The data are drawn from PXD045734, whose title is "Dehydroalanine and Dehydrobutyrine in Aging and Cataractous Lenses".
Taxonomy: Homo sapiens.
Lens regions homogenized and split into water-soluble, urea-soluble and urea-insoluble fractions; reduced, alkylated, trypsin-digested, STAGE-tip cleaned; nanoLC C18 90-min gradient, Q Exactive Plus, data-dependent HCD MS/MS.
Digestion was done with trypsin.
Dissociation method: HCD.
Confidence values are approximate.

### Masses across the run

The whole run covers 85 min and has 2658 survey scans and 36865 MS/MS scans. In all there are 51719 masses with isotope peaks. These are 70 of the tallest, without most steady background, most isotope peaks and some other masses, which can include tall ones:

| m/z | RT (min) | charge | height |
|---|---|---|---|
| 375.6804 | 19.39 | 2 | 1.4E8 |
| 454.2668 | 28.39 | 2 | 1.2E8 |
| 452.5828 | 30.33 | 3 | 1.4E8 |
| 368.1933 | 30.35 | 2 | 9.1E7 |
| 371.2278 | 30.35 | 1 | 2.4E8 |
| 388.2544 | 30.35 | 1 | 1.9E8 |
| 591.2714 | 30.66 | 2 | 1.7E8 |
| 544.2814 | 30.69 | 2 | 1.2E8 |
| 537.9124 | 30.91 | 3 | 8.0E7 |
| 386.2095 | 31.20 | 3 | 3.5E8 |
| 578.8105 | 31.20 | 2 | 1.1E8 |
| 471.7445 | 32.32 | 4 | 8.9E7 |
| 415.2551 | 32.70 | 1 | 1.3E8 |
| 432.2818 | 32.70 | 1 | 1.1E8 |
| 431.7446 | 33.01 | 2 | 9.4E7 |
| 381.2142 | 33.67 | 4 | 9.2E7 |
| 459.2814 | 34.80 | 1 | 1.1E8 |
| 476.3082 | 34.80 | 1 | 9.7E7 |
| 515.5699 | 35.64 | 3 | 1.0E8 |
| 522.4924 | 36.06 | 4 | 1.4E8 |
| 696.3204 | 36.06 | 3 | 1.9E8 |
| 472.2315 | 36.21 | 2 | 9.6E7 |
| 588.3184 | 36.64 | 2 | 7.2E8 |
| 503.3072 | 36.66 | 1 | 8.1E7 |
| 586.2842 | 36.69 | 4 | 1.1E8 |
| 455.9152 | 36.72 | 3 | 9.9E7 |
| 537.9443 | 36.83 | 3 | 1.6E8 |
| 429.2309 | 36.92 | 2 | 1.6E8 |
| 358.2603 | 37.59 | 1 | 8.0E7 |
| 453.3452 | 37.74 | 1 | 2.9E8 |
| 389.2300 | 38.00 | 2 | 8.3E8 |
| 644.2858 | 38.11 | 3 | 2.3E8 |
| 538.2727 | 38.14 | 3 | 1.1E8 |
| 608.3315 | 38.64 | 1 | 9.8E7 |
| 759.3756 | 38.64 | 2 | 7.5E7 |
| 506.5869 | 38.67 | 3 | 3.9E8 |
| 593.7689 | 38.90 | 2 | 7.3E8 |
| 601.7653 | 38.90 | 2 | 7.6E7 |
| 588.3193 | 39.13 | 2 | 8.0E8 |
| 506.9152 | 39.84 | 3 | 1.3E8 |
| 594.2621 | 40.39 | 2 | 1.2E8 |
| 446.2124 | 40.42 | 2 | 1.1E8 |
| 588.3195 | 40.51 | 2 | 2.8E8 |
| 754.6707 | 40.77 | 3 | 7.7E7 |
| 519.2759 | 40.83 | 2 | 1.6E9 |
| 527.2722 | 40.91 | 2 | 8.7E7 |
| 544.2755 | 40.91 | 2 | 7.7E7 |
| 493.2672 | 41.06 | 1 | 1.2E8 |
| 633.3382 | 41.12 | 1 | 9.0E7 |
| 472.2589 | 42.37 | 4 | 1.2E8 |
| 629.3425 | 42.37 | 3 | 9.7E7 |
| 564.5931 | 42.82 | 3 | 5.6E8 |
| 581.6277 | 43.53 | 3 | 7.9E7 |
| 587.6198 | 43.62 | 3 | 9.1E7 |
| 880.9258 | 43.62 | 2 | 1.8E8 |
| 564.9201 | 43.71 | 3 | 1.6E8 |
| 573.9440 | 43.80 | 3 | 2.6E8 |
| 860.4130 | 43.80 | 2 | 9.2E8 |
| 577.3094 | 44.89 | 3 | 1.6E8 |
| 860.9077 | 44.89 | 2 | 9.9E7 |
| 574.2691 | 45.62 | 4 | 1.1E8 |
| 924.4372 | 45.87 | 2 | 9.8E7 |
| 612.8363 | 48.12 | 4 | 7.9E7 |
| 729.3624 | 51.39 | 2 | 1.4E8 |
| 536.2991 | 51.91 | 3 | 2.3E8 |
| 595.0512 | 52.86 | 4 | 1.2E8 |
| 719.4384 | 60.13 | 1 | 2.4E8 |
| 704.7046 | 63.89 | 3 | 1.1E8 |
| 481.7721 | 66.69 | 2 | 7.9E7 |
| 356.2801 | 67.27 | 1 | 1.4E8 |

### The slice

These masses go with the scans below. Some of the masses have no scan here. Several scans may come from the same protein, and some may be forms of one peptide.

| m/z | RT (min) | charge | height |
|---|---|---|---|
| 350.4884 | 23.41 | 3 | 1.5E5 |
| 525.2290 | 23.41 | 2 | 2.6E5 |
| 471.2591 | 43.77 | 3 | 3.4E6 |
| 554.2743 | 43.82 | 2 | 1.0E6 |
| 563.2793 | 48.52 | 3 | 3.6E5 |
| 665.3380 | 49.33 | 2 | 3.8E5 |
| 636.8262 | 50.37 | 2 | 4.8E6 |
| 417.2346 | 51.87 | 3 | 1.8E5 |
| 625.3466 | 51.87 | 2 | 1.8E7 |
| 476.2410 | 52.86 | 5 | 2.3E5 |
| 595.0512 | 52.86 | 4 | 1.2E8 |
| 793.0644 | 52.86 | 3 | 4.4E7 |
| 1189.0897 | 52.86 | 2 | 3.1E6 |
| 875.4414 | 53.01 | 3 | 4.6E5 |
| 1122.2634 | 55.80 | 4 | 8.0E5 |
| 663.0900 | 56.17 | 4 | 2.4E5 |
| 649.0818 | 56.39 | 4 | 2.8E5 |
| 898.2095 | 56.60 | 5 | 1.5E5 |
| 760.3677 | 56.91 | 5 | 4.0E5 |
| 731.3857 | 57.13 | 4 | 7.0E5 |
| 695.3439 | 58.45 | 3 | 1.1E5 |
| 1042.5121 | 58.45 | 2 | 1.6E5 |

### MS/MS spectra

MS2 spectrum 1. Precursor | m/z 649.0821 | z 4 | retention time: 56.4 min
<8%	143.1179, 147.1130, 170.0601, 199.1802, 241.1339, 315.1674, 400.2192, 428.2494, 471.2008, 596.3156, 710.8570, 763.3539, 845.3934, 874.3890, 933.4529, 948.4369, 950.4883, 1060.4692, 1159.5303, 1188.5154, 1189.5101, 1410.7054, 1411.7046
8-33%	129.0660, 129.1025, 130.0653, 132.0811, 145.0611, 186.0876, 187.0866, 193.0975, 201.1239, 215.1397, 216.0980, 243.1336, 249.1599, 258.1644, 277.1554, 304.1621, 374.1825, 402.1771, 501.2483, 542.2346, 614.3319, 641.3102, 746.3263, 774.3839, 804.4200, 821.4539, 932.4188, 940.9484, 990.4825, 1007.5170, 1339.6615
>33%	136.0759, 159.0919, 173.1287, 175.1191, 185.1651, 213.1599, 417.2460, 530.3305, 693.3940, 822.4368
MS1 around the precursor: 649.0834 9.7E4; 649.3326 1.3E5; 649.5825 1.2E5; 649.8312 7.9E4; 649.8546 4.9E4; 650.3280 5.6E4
Assignment: VLSGAWVGFEHAGFQGQQ[+0.9840]YILER (favoured, 70%); alternatively VLSGAWVGFEHAGFQGQ[+0.9840]QYILER (outside chance, 25%)
The peaks do not settle the modification site.
Source protein: Beta-crystallin A4 (CRYBA4, P53673)
Interpreted peaks (first sequence):
m/z 159.0919: immonium W
m/z 185.1651: a_2
m/z 136.0759: immonium Y
m/z 417.2460: y_3
m/z 693.3940: y_5
m/z 530.3305: y_4
m/z 822.4368: y_6
m/z 173.1287: LS-CO internal
m/z 175.1191: y_1
m/z 213.1599: b_2
m/z 304.1621: y_2
m/z 402.1771: SGAW internal
m/z 201.1239: LS internal
m/z 940.9484: y_16²⁺
m/z 249.1599: YI-CO internal
m/z 990.4825: y_17²⁺
m/z 1339.6615: y_11
m/z 216.0980: SGA internal
m/z 1007.5170: y_8
m/z 804.4200: y_6-H2O
m/z 614.3319: b_6
m/z 145.0611: SG internal
m/z 243.1336: LE internal
m/z 129.0660: GA internal
m/z 186.0876: QG internal
m/z 215.1397: LE-CO internal
m/z 774.3839: y_13²⁺
m/z 277.1554: YI internal
m/z 950.4883: y_7
m/z 1411.7046: y_12+i
m/z 596.3156: b_6-H2O
m/z 471.2008: GFEH internal
m/z 428.2494: b_5
m/z 1410.7054: y_12
m/z 400.2192: y_3-NH3

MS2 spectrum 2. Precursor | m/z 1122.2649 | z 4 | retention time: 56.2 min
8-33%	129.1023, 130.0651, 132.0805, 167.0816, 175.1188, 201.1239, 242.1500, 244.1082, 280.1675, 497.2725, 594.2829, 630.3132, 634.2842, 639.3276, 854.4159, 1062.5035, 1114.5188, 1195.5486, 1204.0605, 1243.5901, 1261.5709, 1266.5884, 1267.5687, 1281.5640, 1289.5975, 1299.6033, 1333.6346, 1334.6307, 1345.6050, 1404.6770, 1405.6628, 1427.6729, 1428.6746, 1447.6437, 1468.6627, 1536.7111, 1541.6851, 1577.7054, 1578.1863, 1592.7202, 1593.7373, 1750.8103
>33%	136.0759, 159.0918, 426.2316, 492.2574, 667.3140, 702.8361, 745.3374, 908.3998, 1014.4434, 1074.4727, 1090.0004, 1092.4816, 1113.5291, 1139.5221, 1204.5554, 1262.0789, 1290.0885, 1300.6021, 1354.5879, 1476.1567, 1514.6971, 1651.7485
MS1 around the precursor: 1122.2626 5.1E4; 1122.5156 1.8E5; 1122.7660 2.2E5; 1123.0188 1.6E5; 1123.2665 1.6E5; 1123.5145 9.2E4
Assignment: KGELSDDYPSLQAMGWEGN[+0.9840]EVGSFHVHSGAWVC[+57.0215]SQFPGYR (probable, 95%)
Source protein: Beta-crystallin A4 (CRYBA4, P53673)
Interpreted peaks:
m/z 159.0918: immonium W
m/z 908.3998: b_8
m/z 1290.0885: y_23²⁺
m/z 1476.1567: y_26²⁺
m/z 492.2574: y_4
m/z 1092.4816: b_10
m/z 1651.7485: y_14
m/z 1204.5554: y_21²⁺+i
m/z 702.8361: b_13²⁺
m/z 1354.5879: y_24²⁺
m/z 1514.6971: y_13
m/z 1090.0004: y_19²⁺
m/z 136.0759: immonium Y
m/z 1014.4434: y_8
m/z 667.3140: b_12²⁺
m/z 1262.0789: y_22²⁺+i
m/z 1074.4727: b_10-H2O
m/z 1139.5221: y_20²⁺
m/z 745.3374: b_7
m/z 1113.5291: y_9
m/z 639.3276: y_5
m/z 1593.7373: b_15+i
m/z 175.1188: y_1
m/z 1281.5640: y_10-H2O
m/z 1750.8103: y_15
m/z 1447.6437: y_25²⁺
m/z 594.2829: b_11-H2O²⁺
m/z 1592.7202: b_15
m/z 1428.6746: y_12+i
m/z 1541.6851: y_27²⁺
m/z 1427.6729: y_12
m/z 1345.6050: y_24-H2O²⁺
m/z 244.1082: GW internal
m/z 1404.6770: b_13
m/z 630.3132: b_6
m/z 1204.0605: y_21²⁺
m/z 854.4159: y_7
m/z 1261.5709: y_22²⁺
m/z 201.1239: LS internal
m/z 1334.6307: b_12+i
m/z 1299.6033: y_10
m/z 1333.6346: b_12
m/z 242.1500: LQ internal
m/z 1195.5486: y_21-NH3²⁺
m/z 497.2725: b_5-H2O

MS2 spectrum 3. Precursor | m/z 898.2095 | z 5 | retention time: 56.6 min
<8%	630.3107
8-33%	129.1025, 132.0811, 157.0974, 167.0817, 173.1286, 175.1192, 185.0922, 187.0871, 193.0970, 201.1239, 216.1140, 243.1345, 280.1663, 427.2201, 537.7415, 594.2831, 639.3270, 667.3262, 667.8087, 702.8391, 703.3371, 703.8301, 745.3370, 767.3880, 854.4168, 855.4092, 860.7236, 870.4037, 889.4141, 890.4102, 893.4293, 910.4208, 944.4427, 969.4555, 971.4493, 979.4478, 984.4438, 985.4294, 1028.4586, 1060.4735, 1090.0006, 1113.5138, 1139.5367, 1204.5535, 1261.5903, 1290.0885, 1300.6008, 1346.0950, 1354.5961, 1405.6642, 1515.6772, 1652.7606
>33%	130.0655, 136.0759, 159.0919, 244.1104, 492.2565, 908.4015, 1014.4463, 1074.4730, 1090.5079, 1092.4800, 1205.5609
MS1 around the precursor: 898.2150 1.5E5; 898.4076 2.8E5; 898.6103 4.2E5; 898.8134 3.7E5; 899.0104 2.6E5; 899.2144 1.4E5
Assignment: KGELSDDYPSLQAMGWEGN[+0.9840]EVGSFHVHSGAWVC[+57.0215]SQFPGYR isolated at M+1 (favoured, 65%); alternatively KGELSDDYPSLQ[+0.9840]AMGWEGN[+0.9840]EVGSFHVHSGAWVC[+57.0215]SQFPGYR (outside chance, 20%)
The extra dalton could be deamidation or an isotope peak.
Source protein: Beta-crystallin A4 (CRYBA4, P53673)
Interpreted peaks (first sequence):
m/z 159.0919: immonium W
m/z 908.4015: b_8
m/z 136.0759: immonium Y
m/z 492.2565: y_4
m/z 1014.4463: y_8
m/z 1074.4730: b_10-H2O
m/z 1090.5079: y_19²⁺+i
m/z 1205.5609: b_11
m/z 1092.4800: b_10
m/z 244.1104: GW internal
m/z 1290.0885: y_23²⁺
m/z 129.1025: VG-CO internal
m/z 175.1192: y_1
m/z 854.4168: y_7
m/z 1113.5138: y_9
m/z 1139.5367: y_20²⁺
m/z 1090.0006: y_19²⁺
m/z 639.3270: y_5
m/z 173.1286: LS-CO internal
m/z 201.1239: LS internal
m/z 745.3370: b_7
m/z 703.3371: b_13²⁺+i
m/z 1354.5961: y_24²⁺
m/z 167.0817: PS-H2O internal
m/z 594.2831: b_11-H2O²⁺
m/z 216.1140: GW-CO internal
m/z 767.3880: y_6
m/z 984.4438: y_26³⁺
m/z 537.7415: b_10-H2O²⁺
m/z 243.1345: EL internal
m/z 1346.0950: y_24-NH3²⁺
m/z 185.0922: PS internal
m/z 157.0974: VG internal
m/z 944.4427: y_16²⁺
m/z 702.8391: b_13²⁺
m/z 667.3262: b_12²⁺
m/z 630.3107: b_6

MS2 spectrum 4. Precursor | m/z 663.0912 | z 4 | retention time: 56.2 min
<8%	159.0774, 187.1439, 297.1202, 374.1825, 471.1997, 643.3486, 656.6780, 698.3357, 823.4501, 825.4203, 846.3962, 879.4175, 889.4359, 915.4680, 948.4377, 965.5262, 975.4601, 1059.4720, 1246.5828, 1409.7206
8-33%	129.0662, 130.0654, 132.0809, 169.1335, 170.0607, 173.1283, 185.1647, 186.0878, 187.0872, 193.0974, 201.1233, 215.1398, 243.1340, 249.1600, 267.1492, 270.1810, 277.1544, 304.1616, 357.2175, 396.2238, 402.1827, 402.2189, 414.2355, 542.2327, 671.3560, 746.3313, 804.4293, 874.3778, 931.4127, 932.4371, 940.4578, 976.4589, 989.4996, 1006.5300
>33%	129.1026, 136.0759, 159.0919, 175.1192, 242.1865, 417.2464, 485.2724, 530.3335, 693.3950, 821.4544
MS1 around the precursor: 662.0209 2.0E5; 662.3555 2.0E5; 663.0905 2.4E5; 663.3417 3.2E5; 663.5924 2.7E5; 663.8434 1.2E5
Assignment: [+57.0215]-VLSGAWVGFEHAGFQGQQYILER (favoured, 75%)
Source protein: Beta-crystallin A4 (CRYBA4, P53673), if the peptide is right
Interpreted peaks:
m/z 129.1026: a_1
m/z 242.1865: a_2
m/z 159.0919: immonium W
m/z 136.0759: immonium Y
m/z 693.3950: y_5
m/z 417.2464: y_3
m/z 530.3335: y_4
m/z 821.4544: y_6
m/z 175.1192: y_1
m/z 485.2724: b_5
m/z 270.1810: b_2
m/z 249.1600: YI-CO internal
m/z 396.2238: b_4-H2O
m/z 173.1283: LS-CO internal
m/z 671.3560: b_6
m/z 304.1616: y_2
m/z 804.4293: y_6-NH3
m/z 940.4578: y_16²⁺
m/z 1006.5300: y_8
m/z 414.2355: b_4
m/z 277.1544: YI internal
m/z 357.2175: b_3
m/z 186.0878: QG internal
m/z 215.1398: LE-CO internal
m/z 201.1233: LS internal
m/z 989.4996: y_8-NH3
m/z 129.0662: GA internal
m/z 243.1340: LE internal
m/z 471.1997: GFEH internal
m/z 1409.7206: y_12

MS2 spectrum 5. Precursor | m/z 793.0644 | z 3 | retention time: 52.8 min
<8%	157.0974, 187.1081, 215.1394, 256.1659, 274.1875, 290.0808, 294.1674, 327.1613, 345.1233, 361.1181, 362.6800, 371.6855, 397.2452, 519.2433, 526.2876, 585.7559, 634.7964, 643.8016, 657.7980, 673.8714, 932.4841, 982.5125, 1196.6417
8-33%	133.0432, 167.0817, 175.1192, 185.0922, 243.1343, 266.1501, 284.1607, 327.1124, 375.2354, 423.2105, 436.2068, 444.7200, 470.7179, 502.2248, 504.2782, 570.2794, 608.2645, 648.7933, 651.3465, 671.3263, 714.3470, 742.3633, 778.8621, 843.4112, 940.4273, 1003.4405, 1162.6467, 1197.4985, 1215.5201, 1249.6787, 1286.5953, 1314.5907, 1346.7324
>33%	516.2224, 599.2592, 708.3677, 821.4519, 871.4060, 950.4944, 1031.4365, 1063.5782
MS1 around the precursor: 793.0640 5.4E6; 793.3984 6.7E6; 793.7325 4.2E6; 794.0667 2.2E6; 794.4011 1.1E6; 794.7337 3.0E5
Assignment: RHEFTAEC[+57.0215]PSVLELGFETVR (secure, 99%)
Source protein: Beta-crystallin A4 (CRYBA4, P53673)
Interpreted peaks:
m/z 708.3677: y_6
m/z 1063.5782: y_9
m/z 821.4519: y_7
m/z 950.4944: y_8
m/z 871.4060: b_7
m/z 599.2592: b_10-H2O²⁺
m/z 1031.4365: b_8
m/z 516.2224: b_8²⁺
m/z 1346.7324: y_12
m/z 648.7933: b_11-H2O²⁺
m/z 651.3465: y_5
m/z 133.0432: immonium C(cam)
m/z 608.2645: b_10²⁺
m/z 742.3633: b_6
m/z 167.0817: PS-H2O internal
m/z 1162.6467: y_10
m/z 175.1192: y_1
m/z 436.2068: b_7²⁺
m/z 1314.5907: b_11
m/z 266.1501: PSV-H2O internal
m/z 1003.4405: a_8
m/z 375.2354: y_3
m/z 185.0922: PS internal
m/z 327.1124: C[+57.0215]PS-H2O internal
m/z 1249.6787: y_11
m/z 671.3263: b_5
m/z 243.1343: LE internal
m/z 504.2782: y_4
m/z 714.3470: b_12²⁺
m/z 284.1607: PSV internal
m/z 1286.5953: a_11
m/z 570.2794: b_4
m/z 778.8621: b_13²⁺
m/z 423.2105: b_3
m/z 843.4112: a_7
m/z 1215.5201: b_10
m/z 294.1674: b_2
m/z 157.0974: PS-CO internal
m/z 657.7980: b_11²⁺
m/z 215.1394: LE-CO internal
m/z 327.1613: b_5-H2O²⁺
m/z 290.0808: EC[+57.0215] internal
m/z 371.6855: b_6²⁺
m/z 187.1081: SV internal
m/z 932.4841: y_8-H2O
m/z 526.2876: PSVLE internal
m/z 362.6800: b_6-H2O²⁺
m/z 345.1233: C[+57.0215]PS internal
m/z 274.1875: y_2
m/z 673.8714: y_12²⁺
m/z 397.2452: PSVL internal
m/z 361.1181: AEC[+57.0215] internal

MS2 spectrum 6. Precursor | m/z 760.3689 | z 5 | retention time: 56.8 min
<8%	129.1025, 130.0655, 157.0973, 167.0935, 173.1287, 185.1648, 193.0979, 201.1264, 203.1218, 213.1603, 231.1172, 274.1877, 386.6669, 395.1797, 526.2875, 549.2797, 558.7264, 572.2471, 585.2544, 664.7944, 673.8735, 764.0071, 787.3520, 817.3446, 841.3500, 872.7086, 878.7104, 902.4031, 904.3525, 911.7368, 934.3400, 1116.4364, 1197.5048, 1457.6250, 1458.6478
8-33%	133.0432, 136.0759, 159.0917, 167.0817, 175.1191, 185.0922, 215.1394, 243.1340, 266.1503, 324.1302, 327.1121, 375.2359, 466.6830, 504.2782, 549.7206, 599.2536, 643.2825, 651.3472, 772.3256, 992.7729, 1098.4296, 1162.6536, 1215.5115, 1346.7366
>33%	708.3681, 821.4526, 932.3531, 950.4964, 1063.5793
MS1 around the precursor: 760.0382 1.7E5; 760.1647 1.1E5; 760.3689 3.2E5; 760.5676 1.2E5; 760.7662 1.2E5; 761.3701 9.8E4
Assignment: MVVWDEDGFQGRRHEFTAEC[+57.0215]PSVLELGFETVR isolated at M+1 (probable, 90%)
Source protein: Beta-crystallin A4 (CRYBA4, P53673)
Interpreted peaks:
m/z 708.3681: y_6
m/z 821.4526: y_7
m/z 950.4964: y_8
m/z 1063.5793: y_9
m/z 651.3472: y_5
m/z 167.0817: PS-H2O internal
m/z 243.1340: LE internal
m/z 175.1191: y_1
m/z 133.0432: immonium C(cam)
m/z 375.2359: y_3
m/z 504.2782: y_4
m/z 215.1394: LE-CO internal
m/z 159.0917: immonium W
m/z 185.0922: PS internal
m/z 1162.6536: y_10
m/z 1346.7366: y_12
m/z 157.0973: PS-CO internal
m/z 526.2875: PSVLE internal
m/z 673.8735: y_12²⁺
m/z 274.1877: y_2
m/z 185.1648: VL-CO internal
m/z 231.1172: b_2
m/z 213.1603: VL internal
m/z 203.1218: a_2

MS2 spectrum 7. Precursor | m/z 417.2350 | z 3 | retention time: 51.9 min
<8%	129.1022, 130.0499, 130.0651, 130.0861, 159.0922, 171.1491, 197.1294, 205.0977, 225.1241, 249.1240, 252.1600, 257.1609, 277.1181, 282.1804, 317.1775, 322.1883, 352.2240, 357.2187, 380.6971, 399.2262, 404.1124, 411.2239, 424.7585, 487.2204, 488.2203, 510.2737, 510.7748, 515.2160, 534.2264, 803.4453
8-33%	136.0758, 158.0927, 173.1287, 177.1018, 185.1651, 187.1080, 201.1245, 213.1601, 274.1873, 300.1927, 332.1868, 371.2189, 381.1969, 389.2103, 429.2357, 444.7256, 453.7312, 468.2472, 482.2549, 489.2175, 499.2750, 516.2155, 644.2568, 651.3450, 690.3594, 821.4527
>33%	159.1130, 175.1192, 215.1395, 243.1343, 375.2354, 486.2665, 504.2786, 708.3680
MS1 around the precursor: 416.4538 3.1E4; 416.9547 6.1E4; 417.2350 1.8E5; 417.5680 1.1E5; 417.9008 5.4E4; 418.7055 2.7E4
Relative to scan 5, this peptide measures about 1127.49 Da lighter. Shared peaks include scan 5's y_1, y_2, y_3, y_4, y_5, y_6 and y_7. Moved by the same mass: scan 5's b_11 to 187.1080 (b_2 here).
Assignment: SVLELGFETVR (secure, 99%)
Source protein: Beta-crystallin A4 (CRYBA4, P53673)
Interpreted peaks:
m/z 159.1130: a_2
m/z 375.2354: y_3
m/z 504.2786: y_4
m/z 175.1192: y_1
m/z 243.1343: LE internal
m/z 215.1395: LE-CO internal
m/z 486.2665: y_4-H2O
m/z 708.3680: y_6
m/z 187.1080: b_2
m/z 821.4527: y_7
m/z 185.1651: VL-CO internal
m/z 177.1018: GF-CO internal
m/z 300.1927: b_3
m/z 274.1873: y_2
m/z 651.3450: y_5
m/z 173.1287: TV-CO internal
m/z 158.0927: y_1-NH3
m/z 690.3594: y_6-H2O
m/z 213.1601: VL internal
m/z 429.2357: b_4
m/z 201.1245: TV internal
m/z 277.1181: FE internal
m/z 257.1609: y_2-NH3
m/z 803.4453: y_7-H2O
m/z 249.1240: FE-CO internal
m/z 205.0977: GF internal
m/z 282.1804: b_3-H2O
m/z 225.1241: LE-H2O internal

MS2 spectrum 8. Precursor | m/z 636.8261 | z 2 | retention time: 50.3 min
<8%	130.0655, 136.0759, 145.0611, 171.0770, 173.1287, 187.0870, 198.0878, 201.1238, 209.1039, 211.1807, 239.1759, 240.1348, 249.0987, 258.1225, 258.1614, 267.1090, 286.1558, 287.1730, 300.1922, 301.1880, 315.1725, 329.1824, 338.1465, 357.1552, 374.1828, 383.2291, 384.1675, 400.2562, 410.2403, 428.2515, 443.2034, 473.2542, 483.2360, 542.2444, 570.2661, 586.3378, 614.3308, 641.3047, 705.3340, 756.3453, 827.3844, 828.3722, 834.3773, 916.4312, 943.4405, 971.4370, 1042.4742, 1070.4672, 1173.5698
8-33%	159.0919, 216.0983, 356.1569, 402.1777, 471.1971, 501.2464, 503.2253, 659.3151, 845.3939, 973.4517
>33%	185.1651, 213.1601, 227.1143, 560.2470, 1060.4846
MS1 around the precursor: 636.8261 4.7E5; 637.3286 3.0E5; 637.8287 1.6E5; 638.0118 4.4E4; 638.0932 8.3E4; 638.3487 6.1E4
Assignment: VLSGAWVGFEHA (secure, 99%)
Source protein: Beta-crystallin A4 (CRYBA4, P53673)
Interpreted peaks:
m/z 185.1651: a_2
m/z 1060.4846: y_10
m/z 560.2470: y_5
m/z 227.1143: y_2
m/z 213.1601: b_2
m/z 659.3151: y_6
m/z 159.0919: immonium W
m/z 845.3939: y_7
m/z 356.1569: y_3
m/z 973.4517: y_9
m/z 402.1777: SGAW internal
m/z 216.0983: SGA internal
m/z 503.2253: y_4
m/z 471.1971: GFEH internal
m/z 338.1465: y_3-H2O
m/z 267.1090: EH internal
m/z 916.4312: y_8
m/z 201.1238: LS internal
m/z 145.0611: SG internal
m/z 329.1824: LSGA internal
m/z 209.1039: y_2-H2O
m/z 1173.5698: y_11
m/z 249.0987: EH-H2O internal
m/z 1042.4742: y_10-H2O
m/z 300.1922: b_3
m/z 400.2562: a_5
m/z 428.2515: b_5
m/z 286.1558: WV internal
m/z 258.1225: AW internal
m/z 614.3308: b_6
m/z 173.1287: LS-CO internal
m/z 258.1614: WV-CO internal
m/z 641.3047: y_6-H2O
m/z 827.3844: y_7-H2O
m/z 410.2403: b_5-H2O
m/z 198.0878: SGA-H2O internal
m/z 586.3378: a_6

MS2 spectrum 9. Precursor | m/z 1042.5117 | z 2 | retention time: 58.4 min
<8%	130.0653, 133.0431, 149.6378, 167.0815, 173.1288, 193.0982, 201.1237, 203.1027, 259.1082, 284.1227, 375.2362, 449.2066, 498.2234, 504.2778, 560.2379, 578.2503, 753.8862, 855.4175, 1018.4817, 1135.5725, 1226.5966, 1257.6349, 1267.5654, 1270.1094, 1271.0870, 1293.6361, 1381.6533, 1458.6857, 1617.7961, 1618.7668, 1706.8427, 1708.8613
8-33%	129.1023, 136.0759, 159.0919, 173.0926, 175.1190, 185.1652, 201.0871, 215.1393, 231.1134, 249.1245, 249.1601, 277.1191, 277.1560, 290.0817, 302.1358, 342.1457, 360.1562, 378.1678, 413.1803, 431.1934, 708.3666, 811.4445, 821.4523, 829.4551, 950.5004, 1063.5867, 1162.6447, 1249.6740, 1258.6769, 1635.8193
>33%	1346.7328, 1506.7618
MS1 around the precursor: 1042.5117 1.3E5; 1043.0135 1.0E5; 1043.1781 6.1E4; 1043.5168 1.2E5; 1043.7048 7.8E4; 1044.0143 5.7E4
Compared with scan 5, the neutral mass is about 293.16 Da lighter. Recurring here: that scan's y_4, y_6, y_7, y_8, y_9, y_10, y_11 and y_12. Moved by the same mass: scan 5's b_4 to 277.1191 (b_2 here), b_5 to 378.1678 (b_3 here), b_6 to 449.2066 (b_4 here), b_7 to 578.2503 (b_5 here).
Assignment: EFTAEC[+57.0215]PSVLELGFETVR (secure, 99%)
Source protein: Beta-crystallin A4 (CRYBA4, P53673)
Interpreted peaks:
m/z 1346.7328: y_12
m/z 1506.7618: y_13
m/z 1063.5867: y_9
m/z 175.1190: y_1
m/z 360.1562: b_3-H2O
m/z 708.3666: y_6
m/z 821.4523: y_7
m/z 950.5004: y_8
m/z 1635.8193: y_14
m/z 431.1934: b_4-H2O
m/z 277.1191: b_2
m/z 302.1358: TAE internal
m/z 249.1245: a_2
m/z 290.0817: EC[+57.0215] internal
m/z 1162.6447: y_10
m/z 1249.6740: y_11
m/z 378.1678: b_3
m/z 173.0926: TA internal
m/z 201.0871: AE internal
m/z 201.1237: TV internal
m/z 375.2362: y_3
m/z 1706.8427: y_15
m/z 284.1227: TAE-H2O internal
m/z 173.1288: TV-CO internal
m/z 449.2066: b_4
m/z 560.2379: b_5-H2O
m/z 133.0431: immonium C(cam)
m/z 578.2503: b_5
m/z 259.1082: b_2-H2O
m/z 1618.7668: y_14-NH3
m/z 1617.7961: y_14-H2O
m/z 504.2778: y_4
m/z 753.8862: y_13²⁺

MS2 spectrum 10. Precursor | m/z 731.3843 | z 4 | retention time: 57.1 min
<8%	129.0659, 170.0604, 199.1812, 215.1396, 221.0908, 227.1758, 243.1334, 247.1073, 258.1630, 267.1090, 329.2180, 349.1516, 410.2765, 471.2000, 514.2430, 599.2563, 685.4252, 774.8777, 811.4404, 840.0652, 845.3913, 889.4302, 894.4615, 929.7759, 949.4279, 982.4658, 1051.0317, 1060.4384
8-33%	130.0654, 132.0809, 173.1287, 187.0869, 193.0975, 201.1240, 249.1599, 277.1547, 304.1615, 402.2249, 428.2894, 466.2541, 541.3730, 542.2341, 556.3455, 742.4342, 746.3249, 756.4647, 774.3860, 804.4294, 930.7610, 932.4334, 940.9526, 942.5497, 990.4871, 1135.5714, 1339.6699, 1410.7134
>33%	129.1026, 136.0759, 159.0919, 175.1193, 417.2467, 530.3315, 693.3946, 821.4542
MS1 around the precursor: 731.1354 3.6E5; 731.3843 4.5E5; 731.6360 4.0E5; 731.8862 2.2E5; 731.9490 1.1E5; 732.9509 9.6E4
Assignment: SLKVLSGAWVGFEHAGFQ[+0.9840]GQQYILER isolated at M+1 (probable, 90%)
Source protein: Beta-crystallin A4 (CRYBA4, P53673)
Interpreted peaks:
m/z 159.0919: immonium W
m/z 693.3946: y_5
m/z 136.0759: immonium Y
m/z 417.2467: y_3
m/z 530.3315: y_4
m/z 821.4542: y_6
m/z 175.1193: y_1
m/z 756.4647: b_8
m/z 940.9526: y_16²⁺
m/z 942.5497: b_9
m/z 173.1287: a_2
m/z 428.2894: b_4
m/z 1339.6699: y_11
m/z 932.4334: y_16-NH3²⁺
m/z 402.2249: y_6-H2O²⁺
m/z 304.1615: y_2
m/z 249.1599: YI-CO internal
m/z 990.4871: y_17²⁺
m/z 277.1547: YI internal
m/z 541.3730: b_5
m/z 1410.7134: y_12
m/z 774.3860: y_13²⁺
m/z 804.4294: y_6-NH3
m/z 201.1240: b_2
m/z 1135.5714: y_9
m/z 466.2541: y_7-H2O²⁺
m/z 199.1812: IL-CO internal
m/z 1051.0317: b_20²⁺
m/z 215.1396: LE-CO internal
m/z 243.1334: LE internal
m/z 129.0659: GA internal
m/z 329.2180: b_3
m/z 227.1758: IL internal
m/z 410.2765: b_4-H2O
m/z 471.2000: GFEH internal
m/z 685.4252: b_7
m/z 267.1090: EH internal

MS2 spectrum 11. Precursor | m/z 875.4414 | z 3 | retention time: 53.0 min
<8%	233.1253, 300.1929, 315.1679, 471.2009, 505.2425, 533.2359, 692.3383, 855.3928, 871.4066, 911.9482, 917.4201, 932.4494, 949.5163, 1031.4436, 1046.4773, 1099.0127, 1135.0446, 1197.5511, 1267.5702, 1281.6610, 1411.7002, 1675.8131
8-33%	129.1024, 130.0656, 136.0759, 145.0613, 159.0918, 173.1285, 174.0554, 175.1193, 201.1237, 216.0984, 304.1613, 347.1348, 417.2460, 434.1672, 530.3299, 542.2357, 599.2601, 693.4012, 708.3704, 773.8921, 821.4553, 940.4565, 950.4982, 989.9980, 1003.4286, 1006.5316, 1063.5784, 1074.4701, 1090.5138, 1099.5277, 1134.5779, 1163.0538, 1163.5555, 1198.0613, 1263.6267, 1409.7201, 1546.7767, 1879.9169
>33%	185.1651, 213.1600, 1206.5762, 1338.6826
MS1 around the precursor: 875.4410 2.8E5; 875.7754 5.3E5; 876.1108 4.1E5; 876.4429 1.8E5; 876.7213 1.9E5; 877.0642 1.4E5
Assignment: VLSGAW[+31.9898]VGFEHAGFQGQQYILER (probable, 90%)
Source protein: Beta-crystallin A4 (CRYBA4, P53673)
Interpreted peaks:
m/z 185.1651: a_2
m/z 1206.5762: y_21²⁺
m/z 1338.6826: y_11
m/z 213.1600: b_2
m/z 1409.7201: y_12
m/z 175.1193: y_1
m/z 940.4565: y_16²⁺
m/z 1006.5316: y_8
m/z 159.0918: immonium W
m/z 1163.5555: y_20²⁺+i
m/z 136.0759: immonium Y
m/z 821.4553: y_6
m/z 417.2460: y_3
m/z 1134.5779: y_9
m/z 1546.7767: y_13
m/z 434.1672: SGAW[+31.9898] internal
m/z 989.9980: y_17²⁺
m/z 773.8921: y_13²⁺
m/z 216.0984: SGA internal
m/z 693.4012: y_5
m/z 1090.5138: y_18-NH3²⁺
m/z 1163.0538: y_20²⁺
m/z 530.3299: y_4
m/z 201.1237: LS internal
m/z 1198.0613: y_21-NH3²⁺
m/z 347.1348: GAW[+31.9898] internal
m/z 1879.9169: y_16
m/z 304.1613: y_2
m/z 173.1285: LS-CO internal
m/z 145.0613: SG internal
m/z 1281.6610: y_10
m/z 300.1929: b_3
m/z 949.5163: y_7
m/z 911.9482: y_15²⁺
m/z 471.2009: GFEH internal

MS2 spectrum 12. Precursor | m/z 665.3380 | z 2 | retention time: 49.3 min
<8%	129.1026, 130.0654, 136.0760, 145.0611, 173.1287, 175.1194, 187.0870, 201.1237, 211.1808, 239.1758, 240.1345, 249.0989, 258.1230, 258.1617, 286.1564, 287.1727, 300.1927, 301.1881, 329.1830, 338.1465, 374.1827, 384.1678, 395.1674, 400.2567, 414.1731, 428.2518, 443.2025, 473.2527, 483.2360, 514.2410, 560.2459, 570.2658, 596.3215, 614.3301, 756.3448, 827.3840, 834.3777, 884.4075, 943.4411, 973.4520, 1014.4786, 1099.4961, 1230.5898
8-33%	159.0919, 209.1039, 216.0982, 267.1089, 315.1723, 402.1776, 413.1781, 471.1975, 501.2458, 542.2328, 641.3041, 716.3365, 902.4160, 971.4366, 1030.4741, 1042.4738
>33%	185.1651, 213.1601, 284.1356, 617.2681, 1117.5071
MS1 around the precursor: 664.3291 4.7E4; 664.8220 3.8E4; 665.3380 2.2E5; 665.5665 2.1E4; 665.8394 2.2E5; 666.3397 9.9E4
Compared with scan 8, this peptide measures about 57.02 Da heavier. The peaks in common include that scan's b_2, b_3, b_5 and b_6. Moved by the same mass: scan 8's y_2 to 284.1356 (y_3 here), y_3 to 413.1781 (y_4 here), y_4 to 560.2459 (y_5 here), y_5 to 617.2681 (y_6 here), y_6 to 716.3365 (y_7 here).
Assignment: VLSGAWVGFEHAG (secure, 99%)
Source protein: Beta-crystallin A4 (CRYBA4, P53673)
Interpreted peaks:
m/z 185.1651: a_2
m/z 617.2681: y_6
m/z 1117.5071: y_11
m/z 284.1356: y_3
m/z 213.1601: b_2
m/z 716.3365: y_7
m/z 159.0919: immonium W
m/z 902.4160: y_8
m/z 542.2328: y_5-H2O
m/z 471.1975: GFEH internal
m/z 413.1781: y_4
m/z 402.1776: SGAW internal
m/z 216.0982: SGA internal
m/z 1030.4741: y_10
m/z 209.1039: HA internal
m/z 267.1089: EH internal
m/z 560.2459: y_5
m/z 973.4520: y_9
m/z 329.1830: LSGA internal
m/z 201.1237: LS internal
m/z 145.0611: SG internal
m/z 395.1674: y_4-H2O
m/z 614.3301: b_6
m/z 249.0989: EH-H2O internal
m/z 428.2518: b_5
m/z 300.1927: b_3
m/z 1230.5898: y_12
m/z 400.2567: a_5
m/z 258.1230: AW internal
m/z 173.1287: LS-CO internal
m/z 884.4075: y_8-H2O
m/z 338.1465: EHA internal
m/z 1099.4961: y_11-H2O
m/z 286.1564: WV internal
m/z 596.3215: b_6-H2O
m/z 258.1617: WV-CO internal

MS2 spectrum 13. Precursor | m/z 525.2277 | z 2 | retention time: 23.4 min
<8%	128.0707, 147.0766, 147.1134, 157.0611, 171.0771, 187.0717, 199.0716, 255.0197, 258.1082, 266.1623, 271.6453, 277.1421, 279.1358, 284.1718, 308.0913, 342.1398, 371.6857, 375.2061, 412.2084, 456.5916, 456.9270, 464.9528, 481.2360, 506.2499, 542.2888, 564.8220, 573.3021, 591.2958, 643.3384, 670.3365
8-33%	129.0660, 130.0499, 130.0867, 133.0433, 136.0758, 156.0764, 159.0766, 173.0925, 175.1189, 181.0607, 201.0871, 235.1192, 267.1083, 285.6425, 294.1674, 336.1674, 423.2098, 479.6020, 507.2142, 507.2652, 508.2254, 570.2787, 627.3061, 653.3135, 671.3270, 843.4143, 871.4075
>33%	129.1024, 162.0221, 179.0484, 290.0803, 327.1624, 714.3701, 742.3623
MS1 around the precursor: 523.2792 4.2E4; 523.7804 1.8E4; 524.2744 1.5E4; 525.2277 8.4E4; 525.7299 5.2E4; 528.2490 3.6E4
Compared with scan 5, the neutral mass is about 1327.73 Da lighter. Recurring here: that scan's b_2, b_3, b_4, b_5, b_6, b_6²⁺ and b_7.
Assignment: RHEFTAEC[+57.0215] (secure, 99%)
Source protein: Beta-crystallin A4 (CRYBA4, P53673)
Interpreted peaks:
m/z 179.0484: y_1
m/z 290.0803: y_2-H2O
m/z 742.3623: b_6
m/z 327.1624: b_5-H2O²⁺
m/z 714.3701: a_6
m/z 843.4143: a_7
m/z 133.0433: immonium C(cam)
m/z 871.4075: b_7
m/z 671.3270: b_5
m/z 294.1674: b_2
m/z 423.2098: b_3
m/z 653.3135: b_5-H2O
m/z 570.2787: b_4
m/z 285.6425: b_4²⁺
m/z 336.1674: b_5²⁺
m/z 371.6857: b_6²⁺
m/z 277.1421: b_2-NH3
m/z 308.0913: y_2

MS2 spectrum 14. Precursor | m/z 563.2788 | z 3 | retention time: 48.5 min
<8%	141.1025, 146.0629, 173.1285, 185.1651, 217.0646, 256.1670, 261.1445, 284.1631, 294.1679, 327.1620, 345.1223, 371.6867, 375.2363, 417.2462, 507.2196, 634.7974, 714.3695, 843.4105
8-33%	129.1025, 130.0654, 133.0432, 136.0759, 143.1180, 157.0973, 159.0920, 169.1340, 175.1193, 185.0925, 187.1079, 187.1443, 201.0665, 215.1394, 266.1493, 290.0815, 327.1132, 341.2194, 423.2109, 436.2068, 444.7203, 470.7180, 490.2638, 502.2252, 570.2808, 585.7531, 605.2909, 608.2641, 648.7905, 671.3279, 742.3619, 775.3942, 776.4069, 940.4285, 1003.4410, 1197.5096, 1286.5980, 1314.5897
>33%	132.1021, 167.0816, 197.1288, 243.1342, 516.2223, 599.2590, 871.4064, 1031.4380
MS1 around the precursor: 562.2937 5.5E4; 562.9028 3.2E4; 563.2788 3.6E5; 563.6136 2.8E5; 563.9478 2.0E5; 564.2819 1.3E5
Relative to scan 13, this peptide measures about 638.37 Da heavier. The peaks in common include that scan's b_2, b_3, b_4, b_5, b_6, b_6²⁺ and b_7.
Assignment: RHEFTAEC[+57.0215]PSVLEL (secure, 99%)
Source protein: Beta-crystallin A4 (CRYBA4, P53673)
Interpreted peaks:
m/z 243.1342: y_2-H2O
m/z 599.2590: b_10-H2O²⁺
m/z 516.2223: b_8²⁺
m/z 871.4064: b_7
m/z 1031.4380: b_8
m/z 132.1021: y_1
m/z 167.0816: PS-H2O internal
m/z 436.2068: b_7²⁺
m/z 133.0432: immonium C(cam)
m/z 327.1132: C[+57.0215]PS-H2O internal
m/z 1197.5096: b_10-H2O
m/z 742.3619: b_6
m/z 187.1079: SV internal
m/z 608.2641: b_10²⁺
m/z 671.3279: b_5
m/z 185.0925: PS internal
m/z 157.0973: PS-CO internal
m/z 266.1493: PSV-H2O internal
m/z 648.7905: b_11-H2O²⁺
m/z 290.0815: EC[+57.0215] internal
m/z 423.2109: b_3
m/z 570.2808: b_4
m/z 1003.4410: a_8
m/z 1286.5980: a_11
m/z 1314.5897: b_11
m/z 327.1620: b_5-H2O²⁺
m/z 714.3695: a_6
m/z 284.1631: PSV internal
m/z 371.6867: b_6²⁺
m/z 294.1679: b_2
m/z 843.4105: a_7
m/z 507.2196: b_8-H2O²⁺
m/z 345.1223: C[+57.0215]PS internal
m/z 261.1445: y_2

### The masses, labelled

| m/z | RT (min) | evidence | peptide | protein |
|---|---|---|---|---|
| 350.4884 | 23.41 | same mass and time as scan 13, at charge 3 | RHEFTAEC[+57.0215] | CRYBA4 |
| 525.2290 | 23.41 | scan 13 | RHEFTAEC[+57.0215] | CRYBA4 |
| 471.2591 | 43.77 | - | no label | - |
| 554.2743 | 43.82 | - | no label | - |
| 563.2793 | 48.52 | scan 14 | RHEFTAEC[+57.0215]PSVLEL | CRYBA4 |
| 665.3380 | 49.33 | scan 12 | VLSGAWVGFEHAG | CRYBA4 |
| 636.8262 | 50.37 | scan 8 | VLSGAWVGFEHA | CRYBA4 |
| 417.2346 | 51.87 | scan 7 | SVLELGFETVR | CRYBA4 |
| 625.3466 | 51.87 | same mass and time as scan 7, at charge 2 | SVLELGFETVR | CRYBA4 |
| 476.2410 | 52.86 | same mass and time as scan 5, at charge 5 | RHEFTAEC[+57.0215]PSVLELGFETVR | CRYBA4 |
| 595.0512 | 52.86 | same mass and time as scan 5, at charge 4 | RHEFTAEC[+57.0215]PSVLELGFETVR | CRYBA4 |
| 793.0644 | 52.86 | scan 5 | RHEFTAEC[+57.0215]PSVLELGFETVR | CRYBA4 |
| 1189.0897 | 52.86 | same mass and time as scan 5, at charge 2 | RHEFTAEC[+57.0215]PSVLELGFETVR | CRYBA4 |
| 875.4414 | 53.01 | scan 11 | VLSGAW[+31.9898]VGFEHAGFQGQQYILER | CRYBA4 |
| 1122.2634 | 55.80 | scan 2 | KGELSDDYPSLQAMGWEGN[+0.9840]EVGSFHVHSGAWVC[+57.0215]SQFPGYR | CRYBA4 |
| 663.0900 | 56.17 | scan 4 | [+57.0215]-VLSGAWVGFEHAGFQGQQYILER (uncertain) | CRYBA4, if the peptide is right |
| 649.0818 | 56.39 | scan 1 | VLSGAWVGFEHAGFQGQQ[+0.9840]YILER (site uncertain) | CRYBA4 |
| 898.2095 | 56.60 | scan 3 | KGELSDDYPSLQAMGWEGN[+0.9840]EVGSFHVHSGAWVC[+57.0215]SQFPGYR isolated at M+1 (uncertain) | CRYBA4 |
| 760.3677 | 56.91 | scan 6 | MVVWDEDGFQGRRHEFTAEC[+57.0215]PSVLELGFETVR isolated at M+1 | CRYBA4 |
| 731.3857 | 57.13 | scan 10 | SLKVLSGAWVGFEHAGFQ[+0.9840]GQQYILER isolated at M+1 | CRYBA4 |
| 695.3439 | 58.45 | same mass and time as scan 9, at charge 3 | EFTAEC[+57.0215]PSVLELGFETVR | CRYBA4 |
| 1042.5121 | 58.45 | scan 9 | EFTAEC[+57.0215]PSVLELGFETVR | CRYBA4 |

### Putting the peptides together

- Scans 1, 2, 3, 5, 6, 7, 8, 9, 10, 11, 12, 13 and 14: 11 peptides of Beta-crystallin A4 (CRYBA4, P53673). These scans cover residues 14-71 and 119-158 of its 196 residues. Scan 4 may belong here too.